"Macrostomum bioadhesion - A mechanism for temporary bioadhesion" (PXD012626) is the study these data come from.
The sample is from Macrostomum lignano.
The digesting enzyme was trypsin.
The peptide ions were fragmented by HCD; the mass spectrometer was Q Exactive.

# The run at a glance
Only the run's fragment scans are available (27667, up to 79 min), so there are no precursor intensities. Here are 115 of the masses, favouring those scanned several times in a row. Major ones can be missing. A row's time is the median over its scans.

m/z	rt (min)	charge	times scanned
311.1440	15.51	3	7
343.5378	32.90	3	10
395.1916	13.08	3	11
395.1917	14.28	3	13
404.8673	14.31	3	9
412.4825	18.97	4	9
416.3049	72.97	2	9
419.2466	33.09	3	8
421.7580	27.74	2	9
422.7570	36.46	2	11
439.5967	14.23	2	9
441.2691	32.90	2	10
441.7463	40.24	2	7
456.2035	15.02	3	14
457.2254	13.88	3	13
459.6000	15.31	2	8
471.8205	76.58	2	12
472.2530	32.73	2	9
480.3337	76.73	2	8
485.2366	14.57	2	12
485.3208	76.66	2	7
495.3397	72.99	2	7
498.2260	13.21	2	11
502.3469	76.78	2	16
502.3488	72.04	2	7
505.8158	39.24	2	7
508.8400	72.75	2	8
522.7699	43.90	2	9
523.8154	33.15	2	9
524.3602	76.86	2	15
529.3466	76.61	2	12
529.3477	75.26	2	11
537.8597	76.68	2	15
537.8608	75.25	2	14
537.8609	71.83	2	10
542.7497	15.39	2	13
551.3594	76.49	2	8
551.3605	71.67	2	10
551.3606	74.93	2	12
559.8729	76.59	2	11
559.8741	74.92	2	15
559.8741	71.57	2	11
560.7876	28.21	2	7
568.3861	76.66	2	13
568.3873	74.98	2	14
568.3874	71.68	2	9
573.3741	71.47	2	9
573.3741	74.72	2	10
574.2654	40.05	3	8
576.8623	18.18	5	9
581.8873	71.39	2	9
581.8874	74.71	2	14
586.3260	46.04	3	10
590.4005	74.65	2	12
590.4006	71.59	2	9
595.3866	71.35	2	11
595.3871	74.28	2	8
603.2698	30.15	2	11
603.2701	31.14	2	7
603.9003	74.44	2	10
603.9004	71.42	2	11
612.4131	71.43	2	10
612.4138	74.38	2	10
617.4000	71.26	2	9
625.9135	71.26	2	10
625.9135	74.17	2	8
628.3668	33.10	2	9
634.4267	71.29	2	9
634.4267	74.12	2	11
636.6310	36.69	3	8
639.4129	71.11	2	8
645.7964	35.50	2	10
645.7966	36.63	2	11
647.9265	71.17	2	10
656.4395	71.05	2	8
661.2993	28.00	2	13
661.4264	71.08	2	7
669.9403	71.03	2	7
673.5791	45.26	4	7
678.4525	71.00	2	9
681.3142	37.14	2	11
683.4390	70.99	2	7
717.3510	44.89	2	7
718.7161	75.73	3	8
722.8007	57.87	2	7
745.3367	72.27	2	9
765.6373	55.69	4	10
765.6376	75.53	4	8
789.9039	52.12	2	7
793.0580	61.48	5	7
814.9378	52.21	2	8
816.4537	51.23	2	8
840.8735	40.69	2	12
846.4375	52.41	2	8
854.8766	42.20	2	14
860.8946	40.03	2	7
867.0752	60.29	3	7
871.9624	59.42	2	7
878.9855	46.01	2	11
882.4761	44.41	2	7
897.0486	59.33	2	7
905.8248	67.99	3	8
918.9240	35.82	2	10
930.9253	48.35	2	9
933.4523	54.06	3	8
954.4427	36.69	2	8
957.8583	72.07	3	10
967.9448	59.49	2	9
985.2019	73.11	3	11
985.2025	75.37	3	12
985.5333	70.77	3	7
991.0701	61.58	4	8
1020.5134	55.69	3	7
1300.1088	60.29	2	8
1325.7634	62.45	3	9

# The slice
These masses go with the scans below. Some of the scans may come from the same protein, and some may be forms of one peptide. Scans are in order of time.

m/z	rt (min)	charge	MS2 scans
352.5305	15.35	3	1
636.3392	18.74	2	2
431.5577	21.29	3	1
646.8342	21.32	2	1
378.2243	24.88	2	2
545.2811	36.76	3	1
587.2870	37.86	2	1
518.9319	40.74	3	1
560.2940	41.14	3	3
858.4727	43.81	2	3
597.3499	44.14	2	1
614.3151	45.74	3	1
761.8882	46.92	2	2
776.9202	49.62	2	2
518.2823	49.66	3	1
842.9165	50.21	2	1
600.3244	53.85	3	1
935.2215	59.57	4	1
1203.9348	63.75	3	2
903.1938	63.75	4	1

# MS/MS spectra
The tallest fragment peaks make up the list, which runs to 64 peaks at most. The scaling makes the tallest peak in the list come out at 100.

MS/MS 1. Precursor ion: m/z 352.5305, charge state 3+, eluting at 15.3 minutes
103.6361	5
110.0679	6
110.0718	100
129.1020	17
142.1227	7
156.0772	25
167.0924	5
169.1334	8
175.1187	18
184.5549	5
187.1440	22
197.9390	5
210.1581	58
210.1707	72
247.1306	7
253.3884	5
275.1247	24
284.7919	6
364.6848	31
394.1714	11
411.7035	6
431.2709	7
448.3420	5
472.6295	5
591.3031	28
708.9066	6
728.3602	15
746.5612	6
Best candidate: LTLHC[+57.0215]QKR, very likely, 85%
Protein: Spectrin beta chain (BOX15_Mlig013263g1, A0A267FG89)
Peaks accounted for: 110.07 immonium H, 175.12 y1, 187.14 a2, 364.68 y5^2+, 431.27 y3, 591.30 y4, 728.36 y5

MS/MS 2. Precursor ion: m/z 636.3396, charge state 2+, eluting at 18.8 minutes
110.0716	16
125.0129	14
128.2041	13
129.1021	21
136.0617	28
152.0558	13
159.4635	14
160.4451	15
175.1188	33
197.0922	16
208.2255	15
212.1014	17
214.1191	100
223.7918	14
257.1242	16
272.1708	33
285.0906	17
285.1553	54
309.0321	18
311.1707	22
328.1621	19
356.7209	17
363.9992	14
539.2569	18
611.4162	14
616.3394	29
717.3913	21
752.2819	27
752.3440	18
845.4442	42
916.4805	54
Best candidate: VNAAAGATPTTAAR, near certain, 99%
Protein: Spectrin beta chain (BOX15_Mlig013263g1, A0A267FG89)
Peaks accounted for: 175.12 y1, 197.09 b2-NH3, 214.12 b2, 257.12 NAA internal, 285.16 b3, 328.16 NAAA internal, 616.34 y6, 717.39 y7, 845.44 y9, 916.48 y10

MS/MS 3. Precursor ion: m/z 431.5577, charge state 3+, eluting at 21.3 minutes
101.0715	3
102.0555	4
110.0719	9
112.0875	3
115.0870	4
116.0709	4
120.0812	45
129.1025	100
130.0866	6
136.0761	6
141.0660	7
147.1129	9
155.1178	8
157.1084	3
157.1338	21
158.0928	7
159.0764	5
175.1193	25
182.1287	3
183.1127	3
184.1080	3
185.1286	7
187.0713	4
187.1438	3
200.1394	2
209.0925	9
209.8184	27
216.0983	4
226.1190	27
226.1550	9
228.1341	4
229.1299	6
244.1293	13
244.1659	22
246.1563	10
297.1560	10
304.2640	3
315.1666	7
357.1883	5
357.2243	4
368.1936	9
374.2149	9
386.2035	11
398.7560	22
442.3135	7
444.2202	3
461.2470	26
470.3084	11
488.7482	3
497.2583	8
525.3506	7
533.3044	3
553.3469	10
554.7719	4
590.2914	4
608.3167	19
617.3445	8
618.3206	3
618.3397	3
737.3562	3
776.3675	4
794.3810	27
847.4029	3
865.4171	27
Best candidate: LADKAGEFSQAR, near certain, 99%
Protein: Uncharacterized protein (BOX15_Mlig012955g1, A0A267FZR0)
Peaks accounted for: 101.07 immonium Q, 102.06 immonium E, 112.09 immonium R-NH3, 120.08 immonium F, 157.11 y1-H2O, 157.13 a2, 158.09 y1-NH3, 175.12 y1, 185.13 b2, 229.13 y2-NH3, 246.16 y2, 315.17 ADK internal, 357.19 y3-NH3, 374.21 y3, 386.20 ADKA internal, 444.22 y4-NH3, 461.25 y4, 488.75 y9-NH3^2+, 497.26 y9^2+, 554.77 y10^2+, 590.29 y11^2+, 608.32 y5, 737.36 y6, 776.37 y7-H2O, 794.38 y7, 847.40 y8-H2O, 865.42 y8

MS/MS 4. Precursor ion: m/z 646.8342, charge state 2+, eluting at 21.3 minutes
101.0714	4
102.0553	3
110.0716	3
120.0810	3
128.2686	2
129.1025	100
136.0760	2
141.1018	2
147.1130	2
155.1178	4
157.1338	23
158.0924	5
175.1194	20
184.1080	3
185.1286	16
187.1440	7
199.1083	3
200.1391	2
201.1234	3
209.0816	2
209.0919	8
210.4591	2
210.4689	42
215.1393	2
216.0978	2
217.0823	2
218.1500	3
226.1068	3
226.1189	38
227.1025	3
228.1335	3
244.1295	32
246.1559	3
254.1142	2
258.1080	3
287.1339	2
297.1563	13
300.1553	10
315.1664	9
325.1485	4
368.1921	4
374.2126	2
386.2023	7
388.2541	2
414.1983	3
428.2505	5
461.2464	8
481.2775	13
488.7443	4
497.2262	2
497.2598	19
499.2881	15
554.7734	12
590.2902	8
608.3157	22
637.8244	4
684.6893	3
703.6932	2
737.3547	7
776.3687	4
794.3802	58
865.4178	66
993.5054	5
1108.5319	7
The same neutral mass as scan 3, at another charge and at about the same time. Recurring here: that scan's y4, y5, y6, y7, y8, y9^2+, y10^2+ and y11^2+.
Best candidate: LADKAGEFSQAR, near certain, 99%
Protein: Uncharacterized protein (BOX15_Mlig012955g1, A0A267FZR0)
Peaks accounted for: 101.07 immonium Q, 102.06 immonium E, 120.08 immonium F, 157.13 a2, 158.09 y1-NH3, 175.12 y1, 185.13 b2, 200.14 KA internal, 216.10 SQ internal, 244.13 DK internal, 246.16 y2, 258.11 AGE internal, 287.13 SQA internal, 300.16 b3, 315.17 ADK internal, 374.21 y3, 386.20 ADKA internal, 428.25 b4, 461.25 y4, 481.28 b5-H2O, 488.74 y9-NH3^2+, 497.26 y9^2+, 499.29 b5, 554.77 y10^2+, 590.29 y11^2+, 608.32 y5, 637.82 p-H2O^2+, 737.35 y6, 776.37 y7-H2O, 794.38 y7, 865.42 y8, 993.51 y9, 1108.53 y10

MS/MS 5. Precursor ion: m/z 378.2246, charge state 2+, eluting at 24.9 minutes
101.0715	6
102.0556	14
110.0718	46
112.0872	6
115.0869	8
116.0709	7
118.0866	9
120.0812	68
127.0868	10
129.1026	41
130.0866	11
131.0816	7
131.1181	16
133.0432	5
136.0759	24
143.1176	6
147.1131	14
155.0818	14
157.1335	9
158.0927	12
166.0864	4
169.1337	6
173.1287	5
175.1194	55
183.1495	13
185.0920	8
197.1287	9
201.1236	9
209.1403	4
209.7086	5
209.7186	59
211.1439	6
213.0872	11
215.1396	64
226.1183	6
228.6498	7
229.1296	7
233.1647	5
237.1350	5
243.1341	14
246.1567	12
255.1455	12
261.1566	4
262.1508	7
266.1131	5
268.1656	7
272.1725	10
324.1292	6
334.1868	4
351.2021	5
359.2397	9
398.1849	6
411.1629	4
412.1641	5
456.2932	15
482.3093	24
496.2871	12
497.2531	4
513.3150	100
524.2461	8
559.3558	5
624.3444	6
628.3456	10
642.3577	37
Best candidate: LEGPLAR, near certain, 98%
Protein: Spectrin beta chain (BOX15_Mlig013263g1, A0A267FG89)
Peaks accounted for: 102.06 immonium E, 112.09 immonium R-NH3, 158.09 y1-NH3, 175.12 y1, 215.14 a2, 228.65 y4^2+, 229.13 y2-NH3, 243.13 b2, 246.16 y2, 268.17 GPL internal, 359.24 y3, 456.29 y4, 496.29 y5-NH3, 513.32 y5, 624.34 y6-H2O, 642.36 y6

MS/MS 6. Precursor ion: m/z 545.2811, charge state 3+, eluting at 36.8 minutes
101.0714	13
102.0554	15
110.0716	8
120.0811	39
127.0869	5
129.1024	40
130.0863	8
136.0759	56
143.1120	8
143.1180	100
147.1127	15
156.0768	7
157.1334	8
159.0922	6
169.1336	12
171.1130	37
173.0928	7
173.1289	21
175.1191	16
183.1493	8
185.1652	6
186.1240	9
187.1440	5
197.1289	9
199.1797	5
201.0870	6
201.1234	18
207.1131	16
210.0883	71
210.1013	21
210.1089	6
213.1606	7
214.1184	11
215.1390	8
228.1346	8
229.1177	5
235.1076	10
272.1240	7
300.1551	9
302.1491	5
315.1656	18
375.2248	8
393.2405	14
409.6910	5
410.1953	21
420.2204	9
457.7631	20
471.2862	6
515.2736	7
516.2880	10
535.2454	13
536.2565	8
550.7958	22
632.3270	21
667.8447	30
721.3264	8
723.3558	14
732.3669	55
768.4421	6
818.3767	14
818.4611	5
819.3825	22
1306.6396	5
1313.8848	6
Best candidate: AVEAYADEIRNLGGR, near certain, 99%
Protein: Spectrin beta chain (BOX15_Mlig013263g1, A0A267FG89)
Peaks accounted for: 102.06 immonium E, 136.08 immonium Y, 143.12 a2, 171.11 b2, 173.09 EA-CO internal, 175.12 y1, 201.09 EA internal, 201.12 VE-CO internal, 207.11 AY-CO internal, 228.13 NL internal, 229.12 VE internal, 235.11 AY internal, 300.16 b3, 393.24 y7^2+, 457.76 y8^2+, 515.27 y9^2+, 516.29 y5, 550.80 y10^2+, 632.33 y11^2+, 667.84 y12^2+, 723.36 y13-H2O^2+, 732.37 y13^2+, 768.44 y7-NH3

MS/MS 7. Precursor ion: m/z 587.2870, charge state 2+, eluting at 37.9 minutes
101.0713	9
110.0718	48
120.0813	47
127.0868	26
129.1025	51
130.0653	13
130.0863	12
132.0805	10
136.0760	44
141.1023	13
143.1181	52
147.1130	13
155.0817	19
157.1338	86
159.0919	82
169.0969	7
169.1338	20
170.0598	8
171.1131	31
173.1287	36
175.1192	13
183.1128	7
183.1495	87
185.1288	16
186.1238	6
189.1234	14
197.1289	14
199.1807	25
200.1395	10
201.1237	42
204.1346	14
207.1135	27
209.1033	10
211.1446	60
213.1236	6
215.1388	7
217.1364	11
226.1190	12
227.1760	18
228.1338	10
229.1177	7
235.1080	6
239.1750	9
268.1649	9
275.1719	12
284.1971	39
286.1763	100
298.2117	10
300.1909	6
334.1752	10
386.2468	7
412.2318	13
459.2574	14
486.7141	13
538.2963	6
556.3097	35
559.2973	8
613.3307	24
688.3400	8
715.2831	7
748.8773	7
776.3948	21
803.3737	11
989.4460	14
Best candidate: AIWDEFHAGK, near certain, 99%
Protein: ANK_REP_REGION domain-containing protein (A0A1I8ID61)
Peaks accounted for: 110.07 immonium H, 120.08 immonium F, 129.10 y1-H2O, 130.09 y1-NH3, 147.11 y1, 157.13 a2, 159.09 immonium W, 185.13 b2, 186.12 y2-H2O, 204.13 y2, 275.17 y3, 412.23 y4, 486.71 y8-NH3^2+, 559.30 y5, 688.34 y6, 803.37 y7, 989.45 y8

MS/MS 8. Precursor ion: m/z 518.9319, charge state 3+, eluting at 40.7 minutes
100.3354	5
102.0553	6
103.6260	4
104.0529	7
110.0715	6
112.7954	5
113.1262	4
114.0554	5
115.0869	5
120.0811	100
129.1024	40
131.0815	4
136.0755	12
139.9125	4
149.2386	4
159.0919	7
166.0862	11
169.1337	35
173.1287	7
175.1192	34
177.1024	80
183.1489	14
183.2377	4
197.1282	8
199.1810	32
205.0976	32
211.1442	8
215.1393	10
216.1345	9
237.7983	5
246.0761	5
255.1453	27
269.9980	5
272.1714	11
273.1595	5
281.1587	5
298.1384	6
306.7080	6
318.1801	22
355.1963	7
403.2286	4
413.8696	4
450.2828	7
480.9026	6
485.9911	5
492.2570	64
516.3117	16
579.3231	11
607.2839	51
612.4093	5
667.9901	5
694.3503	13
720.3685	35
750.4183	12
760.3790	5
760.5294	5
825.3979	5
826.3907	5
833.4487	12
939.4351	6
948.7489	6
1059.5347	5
Best candidate: LPVGTFNMDEFKR at M+1, very likely, 95%
Protein: Uncharacterized protein (BOX15_Mlig012955g1, A0A267FZR0)
Peaks accounted for: 102.06 immonium E, 104.05 immonium M, 120.08 immonium F, 175.12 y1, 183.15 a2, 211.14 b2, 281.16 y4-H2O^2+, 355.20 PVGT internal, 450.28 y3, 480.90 y12^3+, 579.32 y4, 694.35 y5, 825.40 y6, 939.44 y7

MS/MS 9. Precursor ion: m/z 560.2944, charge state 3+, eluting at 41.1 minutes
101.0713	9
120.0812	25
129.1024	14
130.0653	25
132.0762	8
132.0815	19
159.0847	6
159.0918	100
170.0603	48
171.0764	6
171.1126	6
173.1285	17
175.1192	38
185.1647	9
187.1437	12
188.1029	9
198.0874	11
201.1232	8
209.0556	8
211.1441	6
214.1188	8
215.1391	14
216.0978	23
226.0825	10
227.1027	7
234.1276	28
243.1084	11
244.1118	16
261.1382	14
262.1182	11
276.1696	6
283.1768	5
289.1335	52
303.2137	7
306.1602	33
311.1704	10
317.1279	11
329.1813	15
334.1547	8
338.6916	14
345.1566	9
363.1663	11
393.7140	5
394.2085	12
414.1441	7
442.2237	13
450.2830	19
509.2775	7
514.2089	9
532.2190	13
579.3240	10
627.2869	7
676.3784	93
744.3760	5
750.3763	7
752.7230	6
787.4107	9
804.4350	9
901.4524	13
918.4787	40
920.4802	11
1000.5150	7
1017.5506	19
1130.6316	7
Best candidate: WFNTLVNQPEFKR, near certain, 99%
Protein: Uncharacterized protein (BOX15_Mlig012955g1, A0A267FZR0)
Peaks accounted for: 101.07 immonium Q, 120.08 immonium F, 159.09 immonium W, 175.12 y1, 187.14 TL-CO internal, 188.10 NT-CO internal, 198.09 NT-H2O internal, 214.12 VN internal, 215.14 TL internal, 216.10 NT internal, 227.10 PE internal, 243.11 NQ internal, 262.12 FN internal, 276.17 FK internal, 303.21 y2, 306.16 a2, 311.17 NTL-H2O internal, 329.18 NTL internal, 334.15 b2, 338.69 y5^2+, 345.16 FNT-H2O internal, 363.17 FNT internal, 393.71 y6-H2O^2+, 394.21 y6-NH3^2+, 450.28 y3, 509.28 y8^2+, 532.22 b4-NH3, 579.32 y4, 676.38 y5, 744.38 b6-NH3, 787.41 y6-NH3, 804.44 y6, 901.45 y7-NH3, 918.48 y7, 1000.52 y8-NH3, 1017.55 y8, 1130.63 y9

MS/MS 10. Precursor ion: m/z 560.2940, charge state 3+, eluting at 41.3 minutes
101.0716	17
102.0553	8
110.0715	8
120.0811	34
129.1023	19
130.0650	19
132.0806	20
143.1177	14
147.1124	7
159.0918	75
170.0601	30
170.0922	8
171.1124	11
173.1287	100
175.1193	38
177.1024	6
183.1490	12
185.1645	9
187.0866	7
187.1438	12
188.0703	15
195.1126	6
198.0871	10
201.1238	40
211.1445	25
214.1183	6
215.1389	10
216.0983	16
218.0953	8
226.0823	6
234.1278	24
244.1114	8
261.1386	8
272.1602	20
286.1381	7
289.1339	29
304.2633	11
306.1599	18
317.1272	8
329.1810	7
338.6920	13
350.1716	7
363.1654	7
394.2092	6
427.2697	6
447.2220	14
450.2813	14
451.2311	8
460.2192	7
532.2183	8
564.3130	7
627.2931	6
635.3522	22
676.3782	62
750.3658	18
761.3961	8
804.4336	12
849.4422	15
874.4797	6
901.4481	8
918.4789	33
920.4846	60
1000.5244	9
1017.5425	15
Same precursor as scan 9 and at about the same time. Recurring here: scan 9's y1, y3, y5, y5^2+, y6, y7 and y8.
Best candidate: WFNTLVNQPEFKR, near certain, 99%
Protein: Uncharacterized protein (BOX15_Mlig012955g1, A0A267FZR0)
Peaks accounted for: 101.07 immonium Q, 102.06 immonium E, 120.08 immonium F, 159.09 immonium W, 175.12 y1, 306.16 a2, 329.18 NTL internal, 338.69 y5^2+, 363.17 FNT internal, 394.21 y6-NH3^2+, 450.28 y3, 451.23 y7-NH3^2+, 532.22 b4-NH3, 676.38 y5, 761.40 b6, 804.43 y6, 901.45 y7-NH3, 918.48 y7, 1000.52 y8-NH3, 1017.54 y8

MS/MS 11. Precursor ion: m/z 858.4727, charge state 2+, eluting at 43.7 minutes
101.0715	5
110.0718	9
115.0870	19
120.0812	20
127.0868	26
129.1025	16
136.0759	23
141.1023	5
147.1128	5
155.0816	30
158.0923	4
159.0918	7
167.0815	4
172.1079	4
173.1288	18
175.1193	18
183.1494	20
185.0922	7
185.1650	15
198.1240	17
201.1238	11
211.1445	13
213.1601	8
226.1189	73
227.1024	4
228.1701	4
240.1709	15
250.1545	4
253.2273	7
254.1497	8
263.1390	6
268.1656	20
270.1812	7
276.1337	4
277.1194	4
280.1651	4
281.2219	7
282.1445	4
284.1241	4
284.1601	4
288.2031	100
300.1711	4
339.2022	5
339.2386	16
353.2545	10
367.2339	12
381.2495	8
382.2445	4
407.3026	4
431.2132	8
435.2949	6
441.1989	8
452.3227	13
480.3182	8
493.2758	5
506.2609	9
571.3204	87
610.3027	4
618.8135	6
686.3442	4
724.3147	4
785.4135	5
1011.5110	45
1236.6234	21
Best candidate: LVGPLPQPEVDPADLR, near certain, 99%
Protein: ANK_REP_REGION domain-containing protein (A0A1I8ID61)
Peaks accounted for: 101.07 immonium Q, 127.09 GP-CO internal, 155.08 GP internal, 158.09 y1-NH3, 175.12 y1, 183.15 PL-CO internal, 185.17 a2, 198.12 PQ-CO internal, 211.14 PL internal, 213.16 b2, 226.12 PQ internal, 227.10 PE internal, 254.15 VGP internal, 268.17 GPL internal, 270.18 b3, 284.12 DPA internal, 288.20 y2, 339.20 LPQ internal, 339.24 a4, 367.23 b4, 441.20 PEVD internal, 452.32 a5, 480.32 b5, 506.26 y9^2+, 571.32 y5, 610.30 y11-NH3^2+, 618.81 y11^2+, 686.34 y6, 785.41 y7, 1011.51 y9, 1236.62 y11

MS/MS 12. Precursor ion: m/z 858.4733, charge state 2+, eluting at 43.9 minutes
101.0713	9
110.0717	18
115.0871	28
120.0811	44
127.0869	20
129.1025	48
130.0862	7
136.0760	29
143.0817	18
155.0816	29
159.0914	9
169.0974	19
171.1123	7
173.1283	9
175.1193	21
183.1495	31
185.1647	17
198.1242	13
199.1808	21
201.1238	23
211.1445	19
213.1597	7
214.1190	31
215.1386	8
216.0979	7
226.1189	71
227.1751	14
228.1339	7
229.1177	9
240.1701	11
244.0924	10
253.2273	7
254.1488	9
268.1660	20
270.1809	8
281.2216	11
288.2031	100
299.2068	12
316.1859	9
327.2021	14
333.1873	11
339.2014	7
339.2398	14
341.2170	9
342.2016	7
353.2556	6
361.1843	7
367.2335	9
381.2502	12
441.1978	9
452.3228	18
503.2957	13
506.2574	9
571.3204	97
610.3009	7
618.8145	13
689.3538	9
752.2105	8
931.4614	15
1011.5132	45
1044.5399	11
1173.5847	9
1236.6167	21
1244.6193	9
Same precursor as scan 11 and at about the same time. The peaks in common include scan 11's b4, y1, y2, y5, y9, y9^2+, y11 and y11^2+.
Best candidate: LVGPLPQPEVDPADLR, near certain, 99%
Protein: ANK_REP_REGION domain-containing protein (A0A1I8ID61)
Peaks accounted for: 101.07 immonium Q, 175.12 y1, 185.16 a2, 213.16 b2, 254.15 VGP internal, 268.17 GPL internal, 270.18 b3, 288.20 y2, 339.20 LPQ internal, 339.24 a4, 367.23 b4, 441.20 PEVD internal, 506.26 y9^2+, 571.32 y5, 610.30 y11-NH3^2+, 618.81 y11^2+, 1011.51 y9, 1236.62 y11
Likely co-fragmented peptide: AAALFAEINQGEGITGR, charge 2, m/z 859.44; its peaks: 143.08 b2, 214.12 b3, 327.20 b4, 333.19 y3, 503.30 y5, 689.35 y7, 931.46 y9, 1044.54 y10, 1173.58 y11, 1244.62 y12

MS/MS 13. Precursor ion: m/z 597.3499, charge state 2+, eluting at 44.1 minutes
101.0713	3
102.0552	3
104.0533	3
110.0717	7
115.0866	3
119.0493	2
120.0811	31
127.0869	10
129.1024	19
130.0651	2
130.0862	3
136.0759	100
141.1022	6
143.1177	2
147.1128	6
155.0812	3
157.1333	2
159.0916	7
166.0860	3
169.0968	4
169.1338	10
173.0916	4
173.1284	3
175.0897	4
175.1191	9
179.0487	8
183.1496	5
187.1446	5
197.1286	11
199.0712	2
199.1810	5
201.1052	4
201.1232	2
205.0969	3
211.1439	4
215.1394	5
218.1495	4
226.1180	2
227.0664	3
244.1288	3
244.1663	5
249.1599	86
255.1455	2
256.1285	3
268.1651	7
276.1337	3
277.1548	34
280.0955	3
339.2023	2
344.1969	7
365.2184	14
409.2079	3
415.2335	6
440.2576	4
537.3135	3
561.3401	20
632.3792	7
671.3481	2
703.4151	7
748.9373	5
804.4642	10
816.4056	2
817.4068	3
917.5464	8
Best candidate: YLLTAAPVFAK, near certain, 99%
Protein: ANK_REP_REGION domain-containing protein (A0A1I8ID61)
Peaks accounted for: 120.08 immonium F, 129.10 y1-H2O, 130.09 y1-NH3, 136.08 immonium Y, 141.10 AP-CO internal, 147.11 y1, 155.08 TA-H2O internal, 169.10 AP internal, 169.13 PV-CO internal, 173.09 TA internal, 187.14 LT-CO internal, 197.13 PV internal, 201.12 y2-NH3, 215.14 LT internal, 218.15 y2, 226.12 TAA-H2O internal, 244.13 TAA internal, 249.16 a2, 268.17 APV internal, 277.15 b2, 339.20 AAPV internal, 344.20 PVF internal, 365.22 y3, 415.23 APVF internal, 561.34 y5, 632.38 y6, 703.42 y7, 804.46 y8, 917.55 y9

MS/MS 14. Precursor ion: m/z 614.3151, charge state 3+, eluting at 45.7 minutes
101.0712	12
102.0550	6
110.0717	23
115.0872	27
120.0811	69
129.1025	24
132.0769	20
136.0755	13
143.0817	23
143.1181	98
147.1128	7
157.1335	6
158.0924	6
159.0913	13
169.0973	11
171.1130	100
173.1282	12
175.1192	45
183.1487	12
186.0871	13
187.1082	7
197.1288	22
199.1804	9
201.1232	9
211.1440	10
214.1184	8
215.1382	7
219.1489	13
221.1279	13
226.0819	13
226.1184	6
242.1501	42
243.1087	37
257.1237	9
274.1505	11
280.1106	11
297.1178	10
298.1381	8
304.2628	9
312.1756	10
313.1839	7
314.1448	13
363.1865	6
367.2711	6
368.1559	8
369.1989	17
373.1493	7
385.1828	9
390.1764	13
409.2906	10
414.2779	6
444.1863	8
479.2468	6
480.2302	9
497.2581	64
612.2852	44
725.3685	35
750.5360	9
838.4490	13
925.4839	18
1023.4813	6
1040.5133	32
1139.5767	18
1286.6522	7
Best candidate: VAAANQFVDSLIDQGHR, near certain, 99%
Protein: Spectrin beta chain (BOX15_Mlig013263g1, A0A267FG89)
Peaks accounted for: 101.07 immonium Q, 110.07 immonium H, 115.09 AA-CO internal, 120.08 immonium F, 143.08 AA internal, 143.12 a2, 158.09 y1-NH3, 171.11 b2, 173.13 SL-CO internal, 175.12 y1, 186.09 AN internal, 201.12 SL internal, 214.12 AAA internal, 242.15 b3, 243.11 NQ internal, 257.12 AAN internal, 312.18 y2, 313.18 b4, 314.14 ANQ internal, 363.19 y6^2+, 369.20 y3, 385.18 AANQ internal, 390.18 NQF internal, 479.25 y4-H2O, 480.23 y4-NH3, 497.26 y4, 612.29 y5, 725.37 y6, 838.45 y7, 925.48 y8, 1023.48 y9-NH3, 1040.51 y9, 1139.58 y10, 1286.65 y11

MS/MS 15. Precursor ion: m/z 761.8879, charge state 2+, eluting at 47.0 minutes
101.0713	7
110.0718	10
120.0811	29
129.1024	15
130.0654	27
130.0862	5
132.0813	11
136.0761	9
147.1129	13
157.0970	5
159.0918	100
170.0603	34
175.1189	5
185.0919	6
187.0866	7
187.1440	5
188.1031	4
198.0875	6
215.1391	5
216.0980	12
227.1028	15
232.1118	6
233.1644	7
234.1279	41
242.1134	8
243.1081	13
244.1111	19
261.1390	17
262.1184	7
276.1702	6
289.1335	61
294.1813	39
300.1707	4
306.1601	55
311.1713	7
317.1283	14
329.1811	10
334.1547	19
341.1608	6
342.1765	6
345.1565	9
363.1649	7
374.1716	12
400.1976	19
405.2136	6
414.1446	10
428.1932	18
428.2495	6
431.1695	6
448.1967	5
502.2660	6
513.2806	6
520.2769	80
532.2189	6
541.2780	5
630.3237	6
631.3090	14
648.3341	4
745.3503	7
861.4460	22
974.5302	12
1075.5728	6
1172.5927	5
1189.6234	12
Compared with scan 10, this peptide measures about 156.10 Da lighter. Shifted by that mass: scan 10's y3 to 294.18 (y2 here), y5 to 520.28 (y4 here), y6 to 648.33 (y5 here), y8 to 861.45 (y7 here).
Best candidate: WFNTLVNQPEFK, near certain, 99%
Protein: Uncharacterized protein (BOX15_Mlig012955g1, A0A267FZR0)
Peaks accounted for: 101.07 immonium Q, 120.08 immonium F, 129.10 y1-H2O, 130.09 y1-NH3, 147.11 y1, 159.09 immonium W, 187.14 TL-CO internal, 188.10 NT-CO internal, 198.09 NT-H2O internal, 215.14 TL internal, 216.10 NT internal, 227.10 PE internal, 243.11 NQ internal, 262.12 FN internal, 276.17 y2-H2O, 294.18 y2, 306.16 a2, 311.17 NTL-H2O internal, 329.18 NTL internal, 334.15 b2, 342.18 VNQ internal, 345.16 FNT-H2O internal, 363.16 FNT internal, 374.17 PEF internal, 405.21 y3-H2O, 428.25 NTLV internal, 431.17 b3-NH3, 448.20 b3, 502.27 y4-H2O, 520.28 y4, 532.22 b4-NH3, 630.32 y5-H2O, 631.31 y5-NH3, 648.33 y5, 745.35 y6-NH3, 861.45 y7, 974.53 y8, 1075.57 y9, 1172.59 y10-NH3, 1189.62 y10

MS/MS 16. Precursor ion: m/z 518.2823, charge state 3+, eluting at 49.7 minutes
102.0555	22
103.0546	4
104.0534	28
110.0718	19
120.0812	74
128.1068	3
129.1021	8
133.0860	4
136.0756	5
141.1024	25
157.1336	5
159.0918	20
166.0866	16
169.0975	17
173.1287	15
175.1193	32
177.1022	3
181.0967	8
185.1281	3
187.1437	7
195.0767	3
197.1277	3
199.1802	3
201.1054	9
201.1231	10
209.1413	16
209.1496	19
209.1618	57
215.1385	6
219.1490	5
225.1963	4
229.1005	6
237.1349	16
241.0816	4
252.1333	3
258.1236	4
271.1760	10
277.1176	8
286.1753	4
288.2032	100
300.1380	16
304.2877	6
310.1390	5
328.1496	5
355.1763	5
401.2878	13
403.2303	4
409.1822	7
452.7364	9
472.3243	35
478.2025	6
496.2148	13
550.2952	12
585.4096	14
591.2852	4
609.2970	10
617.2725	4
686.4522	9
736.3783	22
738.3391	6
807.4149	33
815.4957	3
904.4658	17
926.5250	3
Best candidate: HVGDSLEETLALIR, near certain, 99%
Protein: Spectrin beta chain (BOX15_Mlig013263g1, A0A267FG89)
Peaks accounted for: 102.06 immonium E, 110.07 immonium H, 175.12 y1, 209.14 a2, 237.13 b2, 271.18 y2-NH3, 286.18 TLA internal, 288.20 y2, 401.29 y3, 409.18 b4, 472.32 y4, 478.20 b5-H2O, 496.21 b5, 585.41 y5, 591.29 b6-H2O, 609.30 b6, 686.45 y6, 738.34 b7, 815.50 y7, 926.53 y8-H2O
Likely co-fragmented peptide: MPAWFDIR, charge 2, m/z 518.26; its peaks: 229.10 b2, 300.14 b3, 403.23 y3, 550.30 y4, 736.38 y5, 807.41 y6, 904.47 y7

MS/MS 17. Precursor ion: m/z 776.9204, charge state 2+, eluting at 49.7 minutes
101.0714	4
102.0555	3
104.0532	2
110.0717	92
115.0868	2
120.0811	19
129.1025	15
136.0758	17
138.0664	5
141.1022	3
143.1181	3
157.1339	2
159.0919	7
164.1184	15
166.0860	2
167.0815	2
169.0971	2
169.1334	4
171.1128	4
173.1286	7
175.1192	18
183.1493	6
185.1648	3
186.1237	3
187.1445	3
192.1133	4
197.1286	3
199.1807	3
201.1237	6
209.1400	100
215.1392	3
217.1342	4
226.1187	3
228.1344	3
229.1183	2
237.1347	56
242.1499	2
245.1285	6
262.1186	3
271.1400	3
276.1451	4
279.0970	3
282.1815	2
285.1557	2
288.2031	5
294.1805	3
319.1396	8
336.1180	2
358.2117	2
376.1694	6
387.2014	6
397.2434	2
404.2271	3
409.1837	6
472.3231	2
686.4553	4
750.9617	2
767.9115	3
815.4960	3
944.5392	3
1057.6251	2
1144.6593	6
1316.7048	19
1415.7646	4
The same neutral mass as scan 16, at another charge and at about the same time. Shared peaks include scan 16's b2, b4, y1, y2, y4, y6 and y7.
Best candidate: HVGDSLEETLALIR, near certain, 99%
Protein: Spectrin beta chain (BOX15_Mlig013263g1, A0A267FG89)
Peaks accounted for: 102.06 immonium E, 110.07 immonium H, 173.13 SL-CO internal, 175.12 y1, 187.14 TL-CO internal, 197.13 TL-H2O internal, 201.12 SL internal, 209.14 a2, 215.14 TL internal, 237.13 b2, 276.15 b3-H2O, 288.20 y2, 409.18 b4, 472.32 y4, 686.46 y6, 767.91 p-H2O^2+, 815.50 y7, 944.54 y8, 1057.63 y9, 1144.66 y10, 1316.70 y12, 1415.76 y13

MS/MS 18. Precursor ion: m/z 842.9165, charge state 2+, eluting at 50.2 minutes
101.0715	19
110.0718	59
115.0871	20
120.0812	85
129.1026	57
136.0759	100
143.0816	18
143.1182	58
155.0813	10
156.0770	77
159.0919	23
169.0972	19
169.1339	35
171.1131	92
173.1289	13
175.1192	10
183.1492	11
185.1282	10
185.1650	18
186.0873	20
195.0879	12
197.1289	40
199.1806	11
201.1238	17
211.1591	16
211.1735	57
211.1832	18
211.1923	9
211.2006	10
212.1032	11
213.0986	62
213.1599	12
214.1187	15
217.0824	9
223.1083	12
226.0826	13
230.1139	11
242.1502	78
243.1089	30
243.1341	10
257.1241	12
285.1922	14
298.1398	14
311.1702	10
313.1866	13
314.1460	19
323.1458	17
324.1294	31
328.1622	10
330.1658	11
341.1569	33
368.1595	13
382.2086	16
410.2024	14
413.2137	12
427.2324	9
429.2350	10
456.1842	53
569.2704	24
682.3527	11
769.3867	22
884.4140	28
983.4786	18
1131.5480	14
Relative to scan 14, this peptide measures about 156.11 Da lighter. Recurring here: that scan's b2, b3 and b4. Moved by the same mass: scan 14's y3 to 213.10 (y2 here), y4 to 341.16 (y3 here), y5 to 456.18 (y4 here), y6 to 569.27 (y5 here), y7 to 682.35 (y6 here).
Best candidate: VAAANQFVDSLIDQGH, near certain, 99%
Protein: Spectrin beta chain (BOX15_Mlig013263g1, A0A267FG89)
Peaks accounted for: 101.07 immonium Q, 110.07 immonium H, 115.09 AA-CO internal, 120.08 immonium F, 143.08 AA internal, 143.12 a2, 156.08 y1, 171.11 b2, 173.13 SL-CO internal, 186.09 AN internal, 195.09 y2-H2O, 201.12 SL internal, 213.10 y2, 214.12 AAA internal, 242.15 b3, 243.11 NQ internal, 257.12 AAN internal, 285.19 a4, 313.19 b4, 314.15 ANQ internal, 323.15 y3-H2O, 324.13 y3-NH3, 328.16 AAAN internal, 341.16 y3, 410.20 b5-NH3, 427.23 b5, 429.24 DSLI internal, 456.18 y4, 569.27 y5, 682.35 y6, 769.39 y7, 884.41 y8, 983.48 y9

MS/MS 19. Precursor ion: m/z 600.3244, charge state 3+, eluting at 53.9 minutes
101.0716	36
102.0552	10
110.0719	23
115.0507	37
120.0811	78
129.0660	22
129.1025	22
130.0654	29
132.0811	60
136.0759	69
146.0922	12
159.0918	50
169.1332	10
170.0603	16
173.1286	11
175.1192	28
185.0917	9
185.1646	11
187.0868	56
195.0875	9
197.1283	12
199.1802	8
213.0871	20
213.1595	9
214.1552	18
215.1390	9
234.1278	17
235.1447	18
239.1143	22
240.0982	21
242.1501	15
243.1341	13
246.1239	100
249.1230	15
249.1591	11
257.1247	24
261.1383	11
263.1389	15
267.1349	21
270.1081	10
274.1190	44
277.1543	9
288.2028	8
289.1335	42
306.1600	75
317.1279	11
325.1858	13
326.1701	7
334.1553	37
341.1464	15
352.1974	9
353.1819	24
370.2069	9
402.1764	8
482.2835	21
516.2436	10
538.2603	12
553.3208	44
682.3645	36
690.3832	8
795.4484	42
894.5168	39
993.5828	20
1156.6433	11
Best candidate: SWQQIYVVLEAGHLR, near certain, 99%
Protein: Spectrin beta chain (BOX15_Mlig013263g1, A0A267FG89)
Peaks accounted for: 101.07 immonium Q, 102.06 immonium E, 110.07 immonium H, 136.08 immonium Y, 159.09 immonium W, 175.12 y1, 246.12 a2, 274.12 b2, 288.20 y2, 370.21 QQI internal, 402.18 b3, 482.28 y4, 553.32 y5, 682.36 y6, 795.45 y7, 894.52 y8, 993.58 y9, 1156.64 y10

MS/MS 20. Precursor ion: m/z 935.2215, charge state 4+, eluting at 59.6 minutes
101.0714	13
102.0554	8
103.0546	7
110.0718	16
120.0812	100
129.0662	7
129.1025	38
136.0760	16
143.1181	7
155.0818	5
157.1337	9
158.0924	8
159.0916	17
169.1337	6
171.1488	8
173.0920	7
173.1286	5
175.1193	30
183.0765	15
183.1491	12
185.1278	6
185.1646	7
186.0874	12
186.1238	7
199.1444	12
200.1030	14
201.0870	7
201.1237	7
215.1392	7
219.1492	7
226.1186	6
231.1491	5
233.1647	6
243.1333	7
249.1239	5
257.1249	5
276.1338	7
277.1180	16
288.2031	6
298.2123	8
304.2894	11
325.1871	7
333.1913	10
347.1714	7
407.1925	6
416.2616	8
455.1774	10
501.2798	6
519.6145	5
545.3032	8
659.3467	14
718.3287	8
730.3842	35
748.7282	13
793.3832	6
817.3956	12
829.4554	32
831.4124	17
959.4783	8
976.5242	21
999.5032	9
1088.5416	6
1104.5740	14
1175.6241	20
Best candidate: KGFPAGC[+57.0215]LPAFESGKEQLFEANAIAQFVANEQLR, near certain, 99%
Protein: Uncharacterized protein (BOX15_Mlig012955g1, A0A267FZR0)
Peaks accounted for: 101.07 immonium Q, 102.06 immonium E, 120.08 immonium F, 129.07 AG internal, 157.13 AI-CO internal, 158.09 y1-NH3, 173.09 EA-CO internal, 175.12 y1, 183.08 EA-H2O internal, 185.13 AI internal, 186.09 AN internal, 186.12 b2, 200.10 AQ internal, 201.09 EA internal, 226.12 PAG internal, 249.12 FE-CO internal, 257.12 ANA internal, 276.13 QF internal, 277.12 FE internal, 288.20 y2, 333.19 b3, 347.17 AQF internal, 416.26 y3, 501.28 b5, 545.30 y4, 659.35 y5, 718.33 b7, 730.38 y6, 817.40 b23^3+, 829.46 y7, 831.41 b8, 959.48 b18^2+, 976.52 y8, 999.50 b10, 1088.54 b20-H2O^2+, 1104.57 y9, 1175.62 y10

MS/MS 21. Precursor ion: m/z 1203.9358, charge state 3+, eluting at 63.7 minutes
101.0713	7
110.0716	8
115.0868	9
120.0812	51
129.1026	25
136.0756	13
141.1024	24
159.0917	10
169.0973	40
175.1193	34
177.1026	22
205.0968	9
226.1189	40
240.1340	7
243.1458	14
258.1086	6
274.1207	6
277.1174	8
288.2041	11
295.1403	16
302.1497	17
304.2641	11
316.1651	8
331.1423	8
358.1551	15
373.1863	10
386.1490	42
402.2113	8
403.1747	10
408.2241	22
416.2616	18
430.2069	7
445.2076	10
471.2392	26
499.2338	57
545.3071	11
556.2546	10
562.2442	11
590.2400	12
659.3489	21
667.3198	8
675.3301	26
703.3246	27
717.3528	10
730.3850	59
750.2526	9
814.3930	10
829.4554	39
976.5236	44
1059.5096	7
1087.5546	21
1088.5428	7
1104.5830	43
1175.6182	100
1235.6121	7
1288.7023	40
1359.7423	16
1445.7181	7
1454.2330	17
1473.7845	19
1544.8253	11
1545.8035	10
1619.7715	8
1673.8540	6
Against scan 20, the neutral mass is about 128.07 Da lighter. Recurring here: scan 20's y3, y4, y5, y6, y7, y8, y9 and y10. Moved by the same mass: scan 20's b8 to 703.32 (b7 here).
Best candidate: GFPAGC[+57.0215]LPAFESGKEQLFEANAIAQFVANEQLR, near certain, 99%
Protein: Uncharacterized protein (BOX15_Mlig012955g1, A0A267FZR0)
Peaks accounted for: 101.07 immonium Q, 120.08 immonium F, 141.10 PA-CO internal, 169.10 PA internal, 175.12 y1, 177.10 a2, 205.10 b2, 226.12 PAG internal, 258.11 EQ internal, 274.12 C[+57.0215]L internal, 277.12 FE internal, 288.20 y2, 302.15 b3, 316.17 FPA internal, 331.14 GC[+57.0215]L internal, 373.19 b4, 386.15 PAGC[+57.0215] internal, 402.21 a5, 416.26 y3, 430.21 b5, 445.21 PAFE internal, 499.23 PAGC[+57.0215]L internal, 545.31 y4, 562.24 a6, 590.24 b6, 659.35 y5, 675.33 a7, 703.32 b7, 730.39 y6, 829.46 y7, 976.52 y8, 1087.55 y9-NH3, 1104.58 y9, 1175.62 y10, 1288.70 y11, 1359.74 y12, 1445.72 y26-NH3^2+, 1454.23 y26^2+, 1473.78 y13, 1544.83 y14, 1673.85 y15

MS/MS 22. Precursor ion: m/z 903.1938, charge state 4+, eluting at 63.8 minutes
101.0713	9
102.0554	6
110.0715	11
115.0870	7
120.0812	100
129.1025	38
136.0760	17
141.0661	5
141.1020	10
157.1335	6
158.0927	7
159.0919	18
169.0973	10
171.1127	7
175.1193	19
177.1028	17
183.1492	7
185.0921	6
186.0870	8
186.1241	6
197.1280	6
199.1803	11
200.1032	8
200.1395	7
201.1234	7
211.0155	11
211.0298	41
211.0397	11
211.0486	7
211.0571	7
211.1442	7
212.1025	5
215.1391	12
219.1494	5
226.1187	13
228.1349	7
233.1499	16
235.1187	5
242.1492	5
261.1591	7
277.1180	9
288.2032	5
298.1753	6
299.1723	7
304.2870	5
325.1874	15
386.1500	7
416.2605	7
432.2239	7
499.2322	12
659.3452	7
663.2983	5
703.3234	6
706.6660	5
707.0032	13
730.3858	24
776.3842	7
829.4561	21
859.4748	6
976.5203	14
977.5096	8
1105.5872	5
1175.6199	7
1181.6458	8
Same neutral mass as scan 21, at another charge and at about the same time. The peaks in common include scan 21's y1, y2, y3, y5, y6, y7, y8 and y10.
Best candidate: GFPAGC[+57.0215]LPAFESGKEQLFEANAIAQFVANEQLR, very likely, 90%
Protein: Uncharacterized protein (BOX15_Mlig012955g1, A0A267FZR0)
Peaks accounted for: 101.07 immonium Q, 102.06 immonium E, 120.08 immonium F, 158.09 y1-NH3, 175.12 y1, 177.10 a2, 226.12 PAG internal, 288.20 y2, 299.17 NAI internal, 386.15 PAGC[+57.0215] internal, 416.26 y3, 432.22 FVAN internal, 499.23 PAGC[+57.0215]L internal, 659.35 y5, 703.32 b7, 730.39 y6, 829.46 y7, 976.52 y8, 1175.62 y10

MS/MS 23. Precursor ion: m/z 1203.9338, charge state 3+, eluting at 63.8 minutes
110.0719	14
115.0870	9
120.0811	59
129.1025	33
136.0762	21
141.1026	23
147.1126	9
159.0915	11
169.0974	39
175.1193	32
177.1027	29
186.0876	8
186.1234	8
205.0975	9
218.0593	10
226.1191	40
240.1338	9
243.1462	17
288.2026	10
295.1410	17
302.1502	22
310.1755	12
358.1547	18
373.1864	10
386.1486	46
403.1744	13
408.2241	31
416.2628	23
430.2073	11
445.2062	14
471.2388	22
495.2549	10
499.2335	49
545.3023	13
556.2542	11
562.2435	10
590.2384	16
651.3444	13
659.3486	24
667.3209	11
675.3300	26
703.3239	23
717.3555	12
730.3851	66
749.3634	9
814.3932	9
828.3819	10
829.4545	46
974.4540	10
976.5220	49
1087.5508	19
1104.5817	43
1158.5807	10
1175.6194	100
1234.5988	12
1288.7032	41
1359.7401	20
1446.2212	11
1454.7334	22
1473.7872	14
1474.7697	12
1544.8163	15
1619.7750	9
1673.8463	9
Same precursor as scan 21 and at about the same time. The peaks in common include scan 21's y7, y8, y9, y10, y11, y12, y13 and y14.
Best candidate: GFPAGC[+57.0215]LPAFESGKEQLFEANAIAQFVANEQLR, near certain, 99%
Protein: Uncharacterized protein (BOX15_Mlig012955g1, A0A267FZR0)
Peaks accounted for: 120.08 immonium F, 141.10 PA-CO internal, 169.10 PA internal, 175.12 y1, 177.10 a2, 186.09 AN internal, 186.12 GK internal, 205.10 b2, 218.06 GC[+57.0215] internal, 226.12 PAG internal, 288.20 y2, 302.15 b3, 373.19 b4, 386.15 PAGC[+57.0215] internal, 416.26 y3, 430.21 b5, 445.21 PAFE internal, 499.23 PAGC[+57.0215]L internal, 545.30 y4, 562.24 a6, 590.24 b6, 659.35 y5, 675.33 a7, 703.32 b7, 730.39 y6, 829.45 y7, 976.52 y8, 1087.55 y9-NH3, 1104.58 y9, 1175.62 y10, 1288.70 y11, 1359.74 y12, 1473.79 y13, 1544.82 y14

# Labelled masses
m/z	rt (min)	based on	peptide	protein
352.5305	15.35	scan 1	LTLHC[+57.0215]QKR	Spectrin beta chain (A0A267FG89)
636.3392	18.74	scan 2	VNAAAGATPTTAAR	Spectrin beta chain (A0A267FG89)
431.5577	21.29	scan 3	LADKAGEFSQAR	Uncharacterized protein (A0A267FZR0)
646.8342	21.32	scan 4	LADKAGEFSQAR	Uncharacterized protein (A0A267FZR0)
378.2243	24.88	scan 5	LEGPLAR	Spectrin beta chain (A0A267FG89)
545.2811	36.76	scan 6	AVEAYADEIRNLGGR	Spectrin beta chain (A0A267FG89)
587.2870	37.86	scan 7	AIWDEFHAGK	ANK_REP_REGION domain-containing protein (A0A1I8ID61)
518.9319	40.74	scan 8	LPVGTFNMDEFKR at M+1	Uncharacterized protein (A0A267FZR0)
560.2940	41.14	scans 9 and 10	WFNTLVNQPEFKR	Uncharacterized protein (A0A267FZR0)
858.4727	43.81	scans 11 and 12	LVGPLPQPEVDPADLR	ANK_REP_REGION domain-containing protein (A0A1I8ID61)
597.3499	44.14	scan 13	YLLTAAPVFAK	ANK_REP_REGION domain-containing protein (A0A1I8ID61)
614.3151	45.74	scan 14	VAAANQFVDSLIDQGHR	Spectrin beta chain (A0A267FG89)
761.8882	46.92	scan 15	WFNTLVNQPEFK	Uncharacterized protein (A0A267FZR0)
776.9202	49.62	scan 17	HVGDSLEETLALIR	Spectrin beta chain (A0A267FG89)
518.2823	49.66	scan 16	HVGDSLEETLALIR	Spectrin beta chain (A0A267FG89)
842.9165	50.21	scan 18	VAAANQFVDSLIDQGH	Spectrin beta chain (A0A267FG89)
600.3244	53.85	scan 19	SWQQIYVVLEAGHLR	Spectrin beta chain (A0A267FG89)
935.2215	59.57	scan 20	KGFPAGC[+57.0215]LPAFESGKEQLFEANAIAQFVANEQLR	Uncharacterized protein (A0A267FZR0)
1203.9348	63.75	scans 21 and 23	GFPAGC[+57.0215]LPAFESGKEQLFEANAIAQFVANEQLR	Uncharacterized protein (A0A267FZR0)
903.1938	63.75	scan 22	GFPAGC[+57.0215]LPAFESGKEQLFEANAIAQFVANEQLR	Uncharacterized protein (A0A267FZR0)

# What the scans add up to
- Scans 1, 2, 5, 6, 14, 16, 17, 18 and 19: 8 peptides of Spectrin beta chain (BOX15_Mlig013263g1, A0A267FG89). These scans cover residues 1647-1661, 1762-1778, 1903-1910, 2051-2064, 2175-2181, 2196-2210 and 2279-2292 of its 2334 residues.
- Scans 3, 4, 8, 9, 10, 15, 20, 21, 22 and 23: 6 peptides of Uncharacterized protein (BOX15_Mlig012955g1, A0A267FZR0). These scans cover residues 47-80, 184-196, 203-214 and 274-286 of its 427 residues.
- Scans 7, 11, 12 and 13: 3 peptides of ANK_REP_REGION domain-containing protein (A0A1I8ID61). These scans cover residues 346-361, 513-523 and 1350-1359 of its 1815 residues.